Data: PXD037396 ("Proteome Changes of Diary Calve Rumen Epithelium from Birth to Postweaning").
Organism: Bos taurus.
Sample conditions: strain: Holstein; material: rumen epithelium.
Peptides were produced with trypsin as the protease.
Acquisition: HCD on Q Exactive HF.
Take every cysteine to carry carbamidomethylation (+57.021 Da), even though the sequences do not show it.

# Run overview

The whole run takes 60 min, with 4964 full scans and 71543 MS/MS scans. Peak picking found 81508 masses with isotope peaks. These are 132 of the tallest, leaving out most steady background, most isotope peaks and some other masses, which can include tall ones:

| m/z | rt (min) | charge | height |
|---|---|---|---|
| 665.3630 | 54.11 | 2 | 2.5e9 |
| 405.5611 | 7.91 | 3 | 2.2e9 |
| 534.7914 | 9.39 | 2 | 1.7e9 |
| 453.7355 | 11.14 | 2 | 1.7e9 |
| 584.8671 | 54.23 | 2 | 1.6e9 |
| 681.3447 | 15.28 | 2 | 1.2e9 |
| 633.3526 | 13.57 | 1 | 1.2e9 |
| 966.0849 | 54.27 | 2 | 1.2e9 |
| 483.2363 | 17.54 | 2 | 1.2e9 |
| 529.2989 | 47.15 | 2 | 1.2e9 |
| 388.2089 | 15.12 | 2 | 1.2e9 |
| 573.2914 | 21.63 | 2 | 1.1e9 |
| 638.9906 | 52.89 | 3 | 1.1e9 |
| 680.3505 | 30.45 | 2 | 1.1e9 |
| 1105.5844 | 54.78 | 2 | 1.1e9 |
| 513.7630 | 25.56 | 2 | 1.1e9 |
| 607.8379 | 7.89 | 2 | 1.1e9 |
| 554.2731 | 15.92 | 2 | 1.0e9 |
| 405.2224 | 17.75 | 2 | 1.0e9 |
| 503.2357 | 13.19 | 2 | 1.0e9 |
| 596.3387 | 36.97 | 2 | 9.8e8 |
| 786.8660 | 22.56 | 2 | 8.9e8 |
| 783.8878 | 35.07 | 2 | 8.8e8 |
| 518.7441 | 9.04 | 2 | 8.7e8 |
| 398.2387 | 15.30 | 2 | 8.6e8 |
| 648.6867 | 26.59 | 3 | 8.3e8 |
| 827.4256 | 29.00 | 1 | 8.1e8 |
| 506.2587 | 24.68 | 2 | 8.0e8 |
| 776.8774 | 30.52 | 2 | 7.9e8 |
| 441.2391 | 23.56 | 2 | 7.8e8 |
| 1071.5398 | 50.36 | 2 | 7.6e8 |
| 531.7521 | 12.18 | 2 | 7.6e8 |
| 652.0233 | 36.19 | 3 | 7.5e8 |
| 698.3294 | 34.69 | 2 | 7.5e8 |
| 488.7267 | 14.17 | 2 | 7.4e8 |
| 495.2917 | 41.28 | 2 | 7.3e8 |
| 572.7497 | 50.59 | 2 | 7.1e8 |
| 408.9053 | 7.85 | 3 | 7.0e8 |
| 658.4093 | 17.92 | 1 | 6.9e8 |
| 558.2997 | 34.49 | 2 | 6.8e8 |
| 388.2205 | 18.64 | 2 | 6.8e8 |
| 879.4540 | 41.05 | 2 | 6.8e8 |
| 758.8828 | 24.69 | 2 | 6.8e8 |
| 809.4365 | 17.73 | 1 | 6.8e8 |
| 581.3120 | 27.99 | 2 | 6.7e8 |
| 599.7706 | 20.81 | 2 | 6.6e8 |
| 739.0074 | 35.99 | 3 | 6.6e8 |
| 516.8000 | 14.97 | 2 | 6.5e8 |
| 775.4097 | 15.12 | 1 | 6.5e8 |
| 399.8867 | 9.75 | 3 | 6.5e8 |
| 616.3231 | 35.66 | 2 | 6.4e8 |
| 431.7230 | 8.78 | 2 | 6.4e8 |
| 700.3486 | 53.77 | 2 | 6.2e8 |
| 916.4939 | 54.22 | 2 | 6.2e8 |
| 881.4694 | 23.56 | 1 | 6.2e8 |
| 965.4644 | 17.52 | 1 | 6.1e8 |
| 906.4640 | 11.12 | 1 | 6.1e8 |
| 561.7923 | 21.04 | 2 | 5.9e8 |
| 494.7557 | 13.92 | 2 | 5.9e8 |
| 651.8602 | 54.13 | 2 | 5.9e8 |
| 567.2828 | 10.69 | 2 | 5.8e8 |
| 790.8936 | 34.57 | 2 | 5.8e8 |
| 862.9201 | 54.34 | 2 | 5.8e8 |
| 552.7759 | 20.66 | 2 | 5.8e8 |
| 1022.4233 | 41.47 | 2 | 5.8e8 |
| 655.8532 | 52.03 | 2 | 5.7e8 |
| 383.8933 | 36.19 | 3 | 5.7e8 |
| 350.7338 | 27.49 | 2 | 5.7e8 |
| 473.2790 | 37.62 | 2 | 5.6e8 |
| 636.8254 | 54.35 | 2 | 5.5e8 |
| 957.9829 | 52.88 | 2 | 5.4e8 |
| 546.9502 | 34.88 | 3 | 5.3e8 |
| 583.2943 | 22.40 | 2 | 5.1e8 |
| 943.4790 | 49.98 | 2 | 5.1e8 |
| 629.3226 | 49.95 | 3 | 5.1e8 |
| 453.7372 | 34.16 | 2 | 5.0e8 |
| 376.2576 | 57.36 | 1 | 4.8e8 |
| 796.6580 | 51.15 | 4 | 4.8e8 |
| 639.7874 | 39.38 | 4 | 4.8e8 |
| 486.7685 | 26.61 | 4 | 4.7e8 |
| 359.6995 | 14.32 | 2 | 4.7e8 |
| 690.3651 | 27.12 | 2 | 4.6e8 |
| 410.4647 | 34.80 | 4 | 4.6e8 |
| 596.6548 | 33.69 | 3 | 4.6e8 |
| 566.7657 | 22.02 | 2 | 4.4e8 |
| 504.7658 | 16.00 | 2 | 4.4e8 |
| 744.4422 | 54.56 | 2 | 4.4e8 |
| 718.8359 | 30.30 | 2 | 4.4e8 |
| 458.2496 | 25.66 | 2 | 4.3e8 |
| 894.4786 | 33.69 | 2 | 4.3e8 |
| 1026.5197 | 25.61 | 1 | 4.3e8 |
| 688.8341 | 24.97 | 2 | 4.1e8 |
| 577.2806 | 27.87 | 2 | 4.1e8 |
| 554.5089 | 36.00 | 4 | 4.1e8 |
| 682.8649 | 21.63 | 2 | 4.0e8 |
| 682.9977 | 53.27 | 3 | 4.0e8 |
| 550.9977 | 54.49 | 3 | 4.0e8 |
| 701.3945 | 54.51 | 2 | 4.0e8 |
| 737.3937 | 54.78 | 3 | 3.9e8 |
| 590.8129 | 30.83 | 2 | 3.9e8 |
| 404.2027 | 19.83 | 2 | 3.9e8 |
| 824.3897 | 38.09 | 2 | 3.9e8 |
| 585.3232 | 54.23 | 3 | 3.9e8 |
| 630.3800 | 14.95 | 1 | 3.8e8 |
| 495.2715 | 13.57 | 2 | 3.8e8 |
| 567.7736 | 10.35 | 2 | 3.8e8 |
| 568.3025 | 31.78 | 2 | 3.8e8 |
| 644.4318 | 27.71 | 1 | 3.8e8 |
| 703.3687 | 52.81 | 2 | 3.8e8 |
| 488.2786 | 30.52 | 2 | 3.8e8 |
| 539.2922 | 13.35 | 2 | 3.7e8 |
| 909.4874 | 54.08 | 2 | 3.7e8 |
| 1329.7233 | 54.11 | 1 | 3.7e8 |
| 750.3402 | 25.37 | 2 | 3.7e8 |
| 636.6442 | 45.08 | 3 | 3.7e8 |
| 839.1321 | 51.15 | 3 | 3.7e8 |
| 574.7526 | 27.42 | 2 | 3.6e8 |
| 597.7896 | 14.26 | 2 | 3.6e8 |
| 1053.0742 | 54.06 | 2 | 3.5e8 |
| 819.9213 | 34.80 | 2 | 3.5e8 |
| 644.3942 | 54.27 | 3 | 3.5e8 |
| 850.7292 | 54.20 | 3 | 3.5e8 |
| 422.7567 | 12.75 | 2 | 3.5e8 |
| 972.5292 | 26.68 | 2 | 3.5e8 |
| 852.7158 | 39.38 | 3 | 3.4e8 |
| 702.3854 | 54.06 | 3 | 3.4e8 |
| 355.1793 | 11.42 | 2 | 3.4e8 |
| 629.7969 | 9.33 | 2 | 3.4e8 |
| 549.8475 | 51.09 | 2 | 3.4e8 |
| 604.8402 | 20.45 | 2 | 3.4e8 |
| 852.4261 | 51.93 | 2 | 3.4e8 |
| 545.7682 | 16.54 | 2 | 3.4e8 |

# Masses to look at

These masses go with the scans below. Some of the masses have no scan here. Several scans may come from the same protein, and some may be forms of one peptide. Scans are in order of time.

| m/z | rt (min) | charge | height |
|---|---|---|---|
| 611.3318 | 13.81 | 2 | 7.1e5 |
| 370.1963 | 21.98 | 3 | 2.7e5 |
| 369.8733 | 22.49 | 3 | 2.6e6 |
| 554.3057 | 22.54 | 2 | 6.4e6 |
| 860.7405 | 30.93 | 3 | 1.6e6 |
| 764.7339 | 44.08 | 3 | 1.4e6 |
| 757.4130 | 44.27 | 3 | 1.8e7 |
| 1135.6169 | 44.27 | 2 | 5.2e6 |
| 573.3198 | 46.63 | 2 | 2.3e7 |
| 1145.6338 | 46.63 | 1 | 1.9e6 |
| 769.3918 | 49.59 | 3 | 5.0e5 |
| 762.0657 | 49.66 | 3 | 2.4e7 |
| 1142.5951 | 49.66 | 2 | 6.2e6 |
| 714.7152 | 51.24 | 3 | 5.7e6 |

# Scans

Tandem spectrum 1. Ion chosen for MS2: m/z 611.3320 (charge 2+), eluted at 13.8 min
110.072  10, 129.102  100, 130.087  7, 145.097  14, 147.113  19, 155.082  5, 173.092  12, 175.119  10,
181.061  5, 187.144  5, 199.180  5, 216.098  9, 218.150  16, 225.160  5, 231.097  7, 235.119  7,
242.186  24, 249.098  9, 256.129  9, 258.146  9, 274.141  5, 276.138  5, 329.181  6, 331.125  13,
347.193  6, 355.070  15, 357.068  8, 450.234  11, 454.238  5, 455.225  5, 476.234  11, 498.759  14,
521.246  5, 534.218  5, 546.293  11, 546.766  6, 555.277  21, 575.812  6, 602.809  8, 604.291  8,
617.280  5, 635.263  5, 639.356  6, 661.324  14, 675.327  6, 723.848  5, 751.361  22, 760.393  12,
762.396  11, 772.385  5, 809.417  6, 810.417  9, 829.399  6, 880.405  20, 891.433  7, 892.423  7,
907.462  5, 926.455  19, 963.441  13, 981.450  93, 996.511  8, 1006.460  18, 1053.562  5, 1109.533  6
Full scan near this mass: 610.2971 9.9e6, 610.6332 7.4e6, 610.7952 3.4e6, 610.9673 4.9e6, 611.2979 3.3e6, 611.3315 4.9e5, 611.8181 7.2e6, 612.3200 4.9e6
Peak identities: 147.113 is y1 +K | 1053.562 is y10 | 575.812 is y11++ +P | 129.102 is y1-H2O | 130.087 is y1-NH3 | 602.809 is precursor-NH3++ | 110.072 is immonium H
Interpretation: APGTEAAHVQLK
Confidence in the match: 0.90
Protein: Zona occludens protein 1 (TJP1, A0AAA9S4Y0)
Probable co-eluting peptide: LKTEFQEEAK (2+), giving 218.150 is y2 | 242.186 is b2 | 347.193 is y3 | 476.234 is y4 | 604.291 is y5 | 751.361 is y6 | 880.405 is y7 | 981.450 is y8

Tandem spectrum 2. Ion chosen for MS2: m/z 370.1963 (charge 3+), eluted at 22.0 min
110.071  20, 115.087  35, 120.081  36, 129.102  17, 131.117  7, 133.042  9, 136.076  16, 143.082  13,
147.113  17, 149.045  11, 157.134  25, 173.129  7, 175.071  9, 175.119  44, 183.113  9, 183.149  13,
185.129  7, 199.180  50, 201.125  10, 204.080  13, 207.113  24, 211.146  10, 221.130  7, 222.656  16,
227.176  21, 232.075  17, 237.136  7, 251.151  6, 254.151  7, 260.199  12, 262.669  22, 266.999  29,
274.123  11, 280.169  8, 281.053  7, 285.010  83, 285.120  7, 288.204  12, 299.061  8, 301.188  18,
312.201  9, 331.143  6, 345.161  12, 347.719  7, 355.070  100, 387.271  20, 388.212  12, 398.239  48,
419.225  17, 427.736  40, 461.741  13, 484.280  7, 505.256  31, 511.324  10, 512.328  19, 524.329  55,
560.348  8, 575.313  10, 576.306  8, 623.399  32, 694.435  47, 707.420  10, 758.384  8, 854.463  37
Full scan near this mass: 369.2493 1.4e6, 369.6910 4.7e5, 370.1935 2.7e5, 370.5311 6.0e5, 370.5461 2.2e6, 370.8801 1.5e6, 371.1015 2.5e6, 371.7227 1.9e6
Peak identities: 175.119 is y1 +R | 222.656 is y3++ +IR | 280.169 is y4++ +D | 461.741 is y7++ +FTD | 505.256 is y8++ +S | 758.384 is y6-NH3 | 120.081 is immonium F
Interpretation: VSFTDDIRR
Confidence in the match: 0.90
Protein: Transmembrane protease serine (TMPRSS11A, E1BQ07)
Probable co-eluting peptide: AALCAVHVIR (3+), giving 143.082 is b2 | 288.204 is y2 | 387.271 is y3 | 524.329 is y4 | 623.399 is y5 | 694.435 is y6 | 854.463 is y7

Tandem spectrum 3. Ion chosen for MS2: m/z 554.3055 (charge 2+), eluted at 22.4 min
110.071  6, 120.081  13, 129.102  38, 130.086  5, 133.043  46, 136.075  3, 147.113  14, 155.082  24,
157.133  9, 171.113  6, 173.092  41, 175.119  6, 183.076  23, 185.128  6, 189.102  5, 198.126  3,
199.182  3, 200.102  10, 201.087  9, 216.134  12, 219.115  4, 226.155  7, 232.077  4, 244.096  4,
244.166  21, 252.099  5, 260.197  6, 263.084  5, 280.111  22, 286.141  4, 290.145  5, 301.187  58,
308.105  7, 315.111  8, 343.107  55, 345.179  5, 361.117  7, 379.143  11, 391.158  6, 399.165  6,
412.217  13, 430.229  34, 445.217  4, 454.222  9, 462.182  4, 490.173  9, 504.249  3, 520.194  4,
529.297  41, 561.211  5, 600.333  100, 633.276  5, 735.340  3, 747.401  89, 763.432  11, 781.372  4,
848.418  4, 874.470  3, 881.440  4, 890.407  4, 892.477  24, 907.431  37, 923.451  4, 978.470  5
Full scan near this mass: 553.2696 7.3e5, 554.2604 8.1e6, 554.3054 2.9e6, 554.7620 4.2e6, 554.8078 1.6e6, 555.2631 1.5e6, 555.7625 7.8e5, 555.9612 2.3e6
Peak identities: 147.113 is y1 +K | 260.197 is y2 +I | 763.432 is y6 | 892.477 is y7 +E | 216.134 is b2 +SK | 345.179 is b3 +E | 735.340 is b6 +FDQ | 848.418 is b7 +I | 129.102 is y1-H2O | 130.086 is y1-NH3 | 874.470 is y7-H2O | 198.126 is b2-H2O | 120.081 is immonium F
Interpretation: SKEFDQIIK
Confidence in the match: 0.90
Protein: Fumarate hydratase, mitochondrial (FH, Q148D3)
Probable co-eluting peptide: EACFAVEGPK (2+), giving 201.087 is b2 | 244.166 is y2 | 301.187 is y3 | 361.117 is b3 | 430.229 is y4 | 529.297 is y5 | 600.333 is y6 | 747.401 is y7 | 907.431 is y8 | 978.470 is y9

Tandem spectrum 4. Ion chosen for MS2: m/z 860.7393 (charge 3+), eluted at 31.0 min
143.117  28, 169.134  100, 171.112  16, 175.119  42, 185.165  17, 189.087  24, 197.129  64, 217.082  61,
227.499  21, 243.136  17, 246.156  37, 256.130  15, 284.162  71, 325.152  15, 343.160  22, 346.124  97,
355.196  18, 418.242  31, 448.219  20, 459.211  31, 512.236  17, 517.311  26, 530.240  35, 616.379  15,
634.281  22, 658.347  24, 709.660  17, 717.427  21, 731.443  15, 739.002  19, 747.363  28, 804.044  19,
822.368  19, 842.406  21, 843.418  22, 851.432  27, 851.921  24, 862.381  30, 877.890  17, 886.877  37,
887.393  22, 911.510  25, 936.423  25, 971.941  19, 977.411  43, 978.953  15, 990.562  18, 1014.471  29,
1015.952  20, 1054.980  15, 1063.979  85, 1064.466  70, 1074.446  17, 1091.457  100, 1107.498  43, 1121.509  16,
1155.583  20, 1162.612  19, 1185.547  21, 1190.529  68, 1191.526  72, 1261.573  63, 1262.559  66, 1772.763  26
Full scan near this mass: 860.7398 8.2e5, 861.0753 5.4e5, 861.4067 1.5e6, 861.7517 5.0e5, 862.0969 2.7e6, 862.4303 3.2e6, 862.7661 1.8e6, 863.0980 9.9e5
Peak identities: 175.119 is y1 +R | 246.156 is y2 +A | 418.242 is y4 +AT | 517.311 is y5 +V | 616.379 is y6 +V | 717.427 is y7 +T | 911.510 is y9 +GH | 1155.583 is y11 +ED | 822.368 is y15++ | 1772.763 is y16 +E | 886.877 is y16++ | 936.423 is y17++ +V | 971.941 is y18++ +A | 1063.979 is y20++ +PS | 1107.498 is y21++ +S | 804.044 is y23+++ +PV | 171.112 is b2 +AV | 1054.980 is y20-H2O++ | 143.117 is a2 | 256.130 is int. PSA | 284.162 is int. PVS | 343.160 is int. SPSA | 355.196 is int. PSAV
Interpretation: AVPVSPSAVEEDEDEDGHTVVATAR
Confidence in the match: 0.99
Protein: Zona occludens protein 1 (TJP1, A0AAA9S4Y0)
Probable co-eluting peptide: SEELAVNDDLADSDAR (2+), giving 217.082 is b2 | 346.124 is b3 | 448.219 is y4 | 459.211 is b4 | 634.281 is y6 | 747.363 is y7 | 1091.457 is y10 | 1190.529 is y11 | 1261.573 is y12

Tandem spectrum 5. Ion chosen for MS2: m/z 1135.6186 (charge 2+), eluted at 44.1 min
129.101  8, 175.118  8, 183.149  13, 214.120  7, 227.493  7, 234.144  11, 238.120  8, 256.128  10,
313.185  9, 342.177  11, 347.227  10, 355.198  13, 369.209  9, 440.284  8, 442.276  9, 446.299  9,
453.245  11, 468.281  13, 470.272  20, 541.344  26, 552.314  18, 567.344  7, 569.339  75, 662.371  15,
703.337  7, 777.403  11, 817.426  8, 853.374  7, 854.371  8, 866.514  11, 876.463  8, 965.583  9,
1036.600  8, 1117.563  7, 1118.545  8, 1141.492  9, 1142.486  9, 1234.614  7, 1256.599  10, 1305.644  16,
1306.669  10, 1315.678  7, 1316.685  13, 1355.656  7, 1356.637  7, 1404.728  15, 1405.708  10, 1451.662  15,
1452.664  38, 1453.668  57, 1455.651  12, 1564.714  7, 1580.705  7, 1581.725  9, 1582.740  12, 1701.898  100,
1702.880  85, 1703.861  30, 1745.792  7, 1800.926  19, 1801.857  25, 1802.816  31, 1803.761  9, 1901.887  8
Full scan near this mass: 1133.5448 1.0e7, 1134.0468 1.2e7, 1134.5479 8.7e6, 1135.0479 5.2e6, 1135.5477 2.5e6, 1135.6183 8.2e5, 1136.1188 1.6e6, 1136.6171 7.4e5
Peak identities: 234.144 is y2 +SK | 347.227 is y3 +L | 446.299 is y4 +V | 662.371 is y6 +TD | 777.403 is y7 +D | 876.463 is y8 +V | 1234.614 is y12 | 1305.644 is y13 +A | 1404.728 is y14 +V | 1701.898 is y17 +PTV | 1800.926 is y18 +V | 470.272 is b4 | 569.339 is b5 +V | 866.514 is b8 +PTV | 965.583 is b9 +V | 1036.600 is b10 +A | 129.101 is y1-H2O | 453.245 is b4-NH3 | 552.314 is b5-NH3 | 442.276 is a4 | 541.344 is a5 | 313.185 is int. NVV | 342.177 is int. QNV | 468.281 is int. PTVVA
Interpretation: KQNVVPTVVAVGSDVDTDVLSK
Confidence in the match: 0.99
Protein: Collagen alpha-2(VI) chain (COL6A2, A0AAA9TXG2)

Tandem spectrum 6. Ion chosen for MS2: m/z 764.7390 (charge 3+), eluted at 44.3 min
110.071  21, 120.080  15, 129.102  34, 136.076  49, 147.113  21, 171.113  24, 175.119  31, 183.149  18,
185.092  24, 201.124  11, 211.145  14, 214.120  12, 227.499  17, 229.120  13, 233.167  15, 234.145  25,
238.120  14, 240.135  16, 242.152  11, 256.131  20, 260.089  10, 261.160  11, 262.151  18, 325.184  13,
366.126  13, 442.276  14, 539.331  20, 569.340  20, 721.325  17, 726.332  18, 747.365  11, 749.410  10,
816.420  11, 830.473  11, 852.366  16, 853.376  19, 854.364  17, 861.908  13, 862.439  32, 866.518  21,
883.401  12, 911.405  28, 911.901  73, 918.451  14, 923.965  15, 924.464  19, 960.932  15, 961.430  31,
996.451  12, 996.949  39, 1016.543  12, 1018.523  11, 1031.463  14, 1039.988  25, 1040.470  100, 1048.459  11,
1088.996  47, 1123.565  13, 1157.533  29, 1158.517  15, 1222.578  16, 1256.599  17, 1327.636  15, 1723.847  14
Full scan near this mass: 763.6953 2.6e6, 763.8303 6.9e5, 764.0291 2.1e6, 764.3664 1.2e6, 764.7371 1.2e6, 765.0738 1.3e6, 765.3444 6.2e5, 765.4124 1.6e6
Peak identities: 147.113 is y1 +K | 234.145 is y2 +S | 1157.533 is y11 | 1256.599 is y12 +V | 1327.636 is y13 +A | 862.439 is y17++ | 1018.523 is y20++ +NVV | 569.340 is b5 | 866.518 is b8 +PTV | 923.965 is b18++ | 129.102 is y1-H2O | 996.451 is y9-NH3 | 240.135 is b2-NH3 | 120.080 is b2-H2O++ | 325.184 is b6-NH3++ | 260.089 is int. GSD | 924.464 is b18++ isotope
Interpretation: KQNVVPTVVAVGSDVDTDVLSK with a sodium ion in place of a proton (+21.982 Da) (unlocalised)
Confidence in the match: 0.40
Protein: Collagen alpha-2(VI) chain (COL6A2, A0AAA9TXG2), if the peptide is right

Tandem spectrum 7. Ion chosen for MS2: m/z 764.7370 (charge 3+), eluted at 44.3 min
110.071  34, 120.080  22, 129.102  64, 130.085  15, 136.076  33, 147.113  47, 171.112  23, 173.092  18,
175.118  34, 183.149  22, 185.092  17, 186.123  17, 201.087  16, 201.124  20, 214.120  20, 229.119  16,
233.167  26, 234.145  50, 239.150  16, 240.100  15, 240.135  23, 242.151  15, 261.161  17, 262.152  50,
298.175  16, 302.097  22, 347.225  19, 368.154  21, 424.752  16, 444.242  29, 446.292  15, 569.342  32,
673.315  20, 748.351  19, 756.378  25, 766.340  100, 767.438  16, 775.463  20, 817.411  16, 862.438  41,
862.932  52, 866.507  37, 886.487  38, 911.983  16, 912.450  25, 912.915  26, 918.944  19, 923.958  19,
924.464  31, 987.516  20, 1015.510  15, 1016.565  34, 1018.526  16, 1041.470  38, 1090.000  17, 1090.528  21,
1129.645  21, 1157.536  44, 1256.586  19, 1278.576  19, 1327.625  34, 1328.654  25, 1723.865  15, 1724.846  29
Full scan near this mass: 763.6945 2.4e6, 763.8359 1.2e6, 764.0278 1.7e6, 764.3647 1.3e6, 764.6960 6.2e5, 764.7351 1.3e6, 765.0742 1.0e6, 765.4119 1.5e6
Relative to scan 5, the neutral mass is about 21.97 Da heavier. Shared peaks include that scan's b5, b8, y2, y3 and y4. Moved by the same mass: scan 5's y12 to 1256.586, y13 to 1327.625, y17 to 1723.865.
Peak identities: 147.113 is y1 +K | 234.145 is y2 +S | 347.225 is y3 +L | 446.292 is y4 +V | 1157.536 is y11 | 1256.586 is y12 +V | 1327.625 is y13 +A | 1723.865 is y17 | 862.438 is y17++ | 911.983 is y18++ +V | 1018.526 is y20++ +NV | 569.342 is b5 | 767.438 is b7 +PT | 866.507 is b8 +V | 923.958 is b18++ | 129.102 is y1-H2O | 130.085 is y1-NH3 | 239.150 is b2-H2O | 240.135 is b2-NH3 | 120.080 is b2-H2O++ | 424.752 is b8-H2O++ | 298.175 is int. VPT | 924.464 is b18++ isotope
Interpretation: KQNVVPTVVAVGSDVDTDVLSK with a sodium ion in place of a proton (+21.982 Da); the site is not settled
Confidence in the match: 0.90
Protein: Collagen alpha-2(VI) chain (COL6A2, A0AAA9TXG2)

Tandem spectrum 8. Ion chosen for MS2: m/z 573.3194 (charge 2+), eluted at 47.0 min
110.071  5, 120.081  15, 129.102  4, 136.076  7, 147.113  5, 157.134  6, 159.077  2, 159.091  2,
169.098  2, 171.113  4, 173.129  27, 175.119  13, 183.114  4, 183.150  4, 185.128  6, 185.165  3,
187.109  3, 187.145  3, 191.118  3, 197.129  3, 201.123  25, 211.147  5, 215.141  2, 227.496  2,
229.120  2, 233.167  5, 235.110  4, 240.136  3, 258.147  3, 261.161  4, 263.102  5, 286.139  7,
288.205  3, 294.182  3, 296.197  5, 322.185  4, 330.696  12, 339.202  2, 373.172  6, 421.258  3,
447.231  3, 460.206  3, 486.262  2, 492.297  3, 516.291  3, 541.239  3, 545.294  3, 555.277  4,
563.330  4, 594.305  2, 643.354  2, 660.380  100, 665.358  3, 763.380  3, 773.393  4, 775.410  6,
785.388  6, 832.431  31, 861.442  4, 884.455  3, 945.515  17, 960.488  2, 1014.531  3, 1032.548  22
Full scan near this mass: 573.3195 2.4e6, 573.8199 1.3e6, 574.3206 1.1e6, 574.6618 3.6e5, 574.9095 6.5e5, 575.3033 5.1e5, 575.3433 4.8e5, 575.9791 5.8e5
Peak identities: 175.119 is y1 +R | 322.185 is y2 +F | 421.258 is y3 +V | 492.297 is y4 +A | 563.330 is y5 +A | 660.380 is y6 +P | 330.696 is y6++ | 775.410 is y7 +D | 832.431 is y8 +G | 945.515 is y9 +L | 1032.548 is y10 +S | 201.123 is b2 +IS | 643.354 is y6-NH3 | 1014.531 is y10-H2O | 183.114 is b2-H2O | 296.197 is b3-H2O | 173.129 is a2 | 169.098 is int. PA | 171.113 is int. LG | 240.136 is int. PAA | 258.147 is int. SLG | 286.139 is int. LGD | 339.202 is int. PAAV | 373.172 is int. SLGD | 120.081 is immonium F
Interpretation: ISLGDPAAVFR
Confidence in the match: 0.99
Protein: Collagen alpha-2(VI) chain (COL6A2, A0AAA9TXG2)

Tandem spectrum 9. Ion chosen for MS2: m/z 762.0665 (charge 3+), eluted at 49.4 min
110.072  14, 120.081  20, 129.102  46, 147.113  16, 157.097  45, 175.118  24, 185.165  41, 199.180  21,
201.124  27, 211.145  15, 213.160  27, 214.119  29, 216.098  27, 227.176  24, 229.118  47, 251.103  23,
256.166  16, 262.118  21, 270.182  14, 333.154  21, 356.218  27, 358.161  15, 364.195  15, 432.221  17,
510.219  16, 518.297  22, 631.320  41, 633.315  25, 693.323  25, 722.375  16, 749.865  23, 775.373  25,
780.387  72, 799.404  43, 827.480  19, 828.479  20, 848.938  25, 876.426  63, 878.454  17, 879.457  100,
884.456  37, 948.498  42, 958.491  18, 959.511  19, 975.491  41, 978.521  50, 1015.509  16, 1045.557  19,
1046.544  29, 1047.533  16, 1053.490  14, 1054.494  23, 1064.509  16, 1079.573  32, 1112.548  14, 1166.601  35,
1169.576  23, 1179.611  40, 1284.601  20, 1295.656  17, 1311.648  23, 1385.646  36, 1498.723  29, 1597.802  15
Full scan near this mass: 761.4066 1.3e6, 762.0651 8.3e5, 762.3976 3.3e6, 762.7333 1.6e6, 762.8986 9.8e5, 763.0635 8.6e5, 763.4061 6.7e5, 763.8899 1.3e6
Peak identities: 147.113 is y1 +K | 631.320 is y6 | 775.373 is y8 +GS | 876.426 is y9 +T | 975.491 is y10 +V | 1112.548 is y11 +H | 1169.576 is y12 +G | 1284.601 is y13 +D | 1385.646 is y14 +T | 693.323 is y14++ | 1498.723 is y15 +I | 749.865 is y15++ | 1597.802 is y16 +V | 799.404 is y16++ | 848.938 is y17++ +V | 884.456 is y18++ +A | 157.097 is b2 +GV | 256.166 is b3 +V | 129.102 is a2 | 270.182 is int. AVV | 333.154 is int. NFA | 432.221 is int. VNFA | 110.072 is immonium H | 120.081 is immonium F
Interpretation: GVVNFAVVITDGHVTGSPCGGIK
Confidence in the match: 0.99
Protein: Collagen alpha-2(VI) chain (COL6A2, A0AAA9TXG2)

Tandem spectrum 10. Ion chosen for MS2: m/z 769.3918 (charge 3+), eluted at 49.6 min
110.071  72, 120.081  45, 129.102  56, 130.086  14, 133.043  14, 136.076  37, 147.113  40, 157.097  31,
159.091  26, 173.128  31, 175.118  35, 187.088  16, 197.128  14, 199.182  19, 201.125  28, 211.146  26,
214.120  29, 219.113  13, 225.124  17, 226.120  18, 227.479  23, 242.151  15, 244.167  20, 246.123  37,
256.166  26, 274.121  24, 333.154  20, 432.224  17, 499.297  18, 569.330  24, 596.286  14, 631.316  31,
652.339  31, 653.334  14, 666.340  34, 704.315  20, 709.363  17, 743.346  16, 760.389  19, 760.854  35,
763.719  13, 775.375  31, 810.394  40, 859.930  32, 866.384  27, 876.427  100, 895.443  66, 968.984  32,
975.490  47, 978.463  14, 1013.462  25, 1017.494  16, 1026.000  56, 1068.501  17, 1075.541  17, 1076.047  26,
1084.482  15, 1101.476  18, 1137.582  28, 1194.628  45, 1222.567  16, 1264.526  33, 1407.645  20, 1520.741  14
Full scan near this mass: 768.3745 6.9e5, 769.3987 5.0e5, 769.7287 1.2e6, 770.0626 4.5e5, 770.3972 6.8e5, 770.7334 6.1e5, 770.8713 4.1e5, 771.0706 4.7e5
Against scan 9, the neutral mass is about 21.98 Da heavier. Recurring here: that scan's b2, b3, y1, y6, y8, y9 and y10. Moved by the same mass, divided by the ion's charge: that scan's y14 to 1407.645, y14++ to 704.315, y15++ to 760.854, y16++ to 810.394, y17++ to 859.930.
Peak identities: 147.113 is y1 +K | 631.316 is y6 | 775.375 is y8 +GS | 876.427 is y9 +T | 975.490 is y10 +V | 1407.645 is y14 | 704.315 is y14++ | 1520.741 is y15 +I | 760.854 is y15++ | 810.394 is y16++ +V | 859.930 is y17++ +V | 895.443 is y18++ +A | 968.984 is y19++ +F | 1026.000 is y20++ +N | 1075.541 is y21++ +V | 157.097 is b2 +GV | 256.166 is b3 +V | 1137.582 is b11 | 1194.628 is b12 +G | 666.340 is b13++ +H | 130.086 is y1-NH3 | 1017.494 is y20-NH3++ | 129.102 is a2 | 763.719 is precursor-NH3+++ | 173.128 is int. VT-CO | 201.125 is int. VT | 214.120 is int. VN | 219.113 is int. FA | 333.154 is int. NFA | 432.224 is int. VNFA | 110.071 is immonium H | 120.081 is immonium F | 133.043 is immonium C(cam) | 1076.047 is y21++ isotope
Interpretation: GVVNFAVVITDGHVTGSPCGGIK with a sodium ion in place of a proton (+21.982 Da); the site is not settled
Confidence in the match: 0.90
Protein: Collagen alpha-2(VI) chain (COL6A2, A0AAA9TXG2)

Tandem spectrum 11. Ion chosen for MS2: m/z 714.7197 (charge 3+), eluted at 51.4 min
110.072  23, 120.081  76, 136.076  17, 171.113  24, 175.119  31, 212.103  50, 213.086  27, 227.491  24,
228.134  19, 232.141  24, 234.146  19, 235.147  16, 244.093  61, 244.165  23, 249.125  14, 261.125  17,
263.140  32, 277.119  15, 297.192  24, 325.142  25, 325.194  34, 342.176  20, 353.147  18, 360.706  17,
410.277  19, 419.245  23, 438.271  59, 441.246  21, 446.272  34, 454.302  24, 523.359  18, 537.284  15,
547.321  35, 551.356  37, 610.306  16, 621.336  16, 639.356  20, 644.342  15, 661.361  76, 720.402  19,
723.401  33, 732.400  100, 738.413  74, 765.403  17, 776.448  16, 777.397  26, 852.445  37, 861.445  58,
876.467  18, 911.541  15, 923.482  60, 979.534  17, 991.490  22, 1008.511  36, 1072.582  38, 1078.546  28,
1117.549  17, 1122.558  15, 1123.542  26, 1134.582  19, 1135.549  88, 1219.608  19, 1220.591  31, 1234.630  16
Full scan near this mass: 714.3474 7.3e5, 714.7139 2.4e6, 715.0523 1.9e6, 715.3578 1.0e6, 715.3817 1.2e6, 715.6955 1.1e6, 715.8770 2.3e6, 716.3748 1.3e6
Against scan 5, this peptide measures about 128.09 Da lighter. The peaks in common include scan 5's y2, y7, y8 and y12. Moved by the same mass: scan 5's b5 to 441.246 (b4 here), b8 to 738.413 (b7 here).
Peak identities: 234.146 is y2 +SK | 777.397 is y7 | 876.467 is y8 +V | 991.490 is y9 +D | 1078.546 is y10 +S | 1135.549 is y11 +G | 1234.630 is y12 +V | 342.176 is b3 +QNV | 441.246 is b4 +V | 639.356 is b6 +PT | 738.413 is b7 +V | 1117.549 is y11-H2O | 621.336 is b6-H2O | 720.402 is b7-H2O | 228.134 is int. AVG
Interpretation: QNVVPTVVAVGSDVDTDVLSK
Confidence in the match: 0.98
Protein: Collagen alpha-2(VI) chain (COL6A2, A0AAA9TXG2)
Probable co-eluting peptide: PGGLLLGDEAPNFEANTTIGR (3+), giving 175.119 is y1 | 212.103 is b3 | 232.141 is y2 | 438.271 is b5 | 446.272 is y4 | 547.321 is y5 | 551.356 is b6 | 661.361 is y6 | 723.401 is b8 | 732.400 is y7 | 852.445 is b9 | 861.445 is y8 | 923.482 is b10 | 1008.511 is y9 | 1122.558 is y10 | 1134.582 is b12 | 1219.608 is y11

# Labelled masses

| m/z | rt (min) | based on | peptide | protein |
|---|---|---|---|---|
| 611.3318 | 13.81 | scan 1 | APGTEAAHVQLK | TJP1 |
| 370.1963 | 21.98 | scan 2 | VSFTDDIRR | TMPRSS11A |
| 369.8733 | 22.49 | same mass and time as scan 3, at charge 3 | SKEFDQIIK | Fumarate hydratase, mitochondrial (Q148D3) |
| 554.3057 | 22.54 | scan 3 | SKEFDQIIK | Fumarate hydratase, mitochondrial (Q148D3) |
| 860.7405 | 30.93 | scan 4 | AVPVSPSAVEEDEDEDGHTVVATAR | TJP1 |
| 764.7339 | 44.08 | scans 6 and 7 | KQNVVPTVVAVGSDVDTDVLSK and a sodium ion in place of a proton (+21.982 Da), position not fixed by the fragments | COL6A2 |
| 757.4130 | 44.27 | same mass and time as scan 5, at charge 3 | KQNVVPTVVAVGSDVDTDVLSK | COL6A2 |
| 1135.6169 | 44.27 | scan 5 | KQNVVPTVVAVGSDVDTDVLSK | COL6A2 |
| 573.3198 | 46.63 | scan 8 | ISLGDPAAVFR | COL6A2 |
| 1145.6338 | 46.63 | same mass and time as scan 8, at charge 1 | ISLGDPAAVFR | COL6A2 |
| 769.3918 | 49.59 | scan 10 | GVVNFAVVITDGHVTGSPCGGIK + a sodium ion in place of a proton (+21.982 Da) (site open) | COL6A2 |
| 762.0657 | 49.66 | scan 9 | GVVNFAVVITDGHVTGSPCGGIK | COL6A2 |
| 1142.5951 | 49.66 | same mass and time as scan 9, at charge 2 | GVVNFAVVITDGHVTGSPCGGIK | COL6A2 |
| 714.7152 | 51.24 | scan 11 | QNVVPTVVAVGSDVDTDVLSK | COL6A2 |

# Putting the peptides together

- Scans 1 and 4: 2 peptides of Zona occludens protein 1 (TJP1, A0AAA9S4Y0). These scans cover residues 1068-1079 and 1700-1724 of its 1855 residues.
- Scans 5, 7, 8, 9, 10 and 11: 4 peptides of Collagen alpha-2(VI) chain (COL6A2, A0AAA9TXG2). These scans cover residues 160-182 and 974-1006 of its 1027 residues. Scan 6 may belong here too.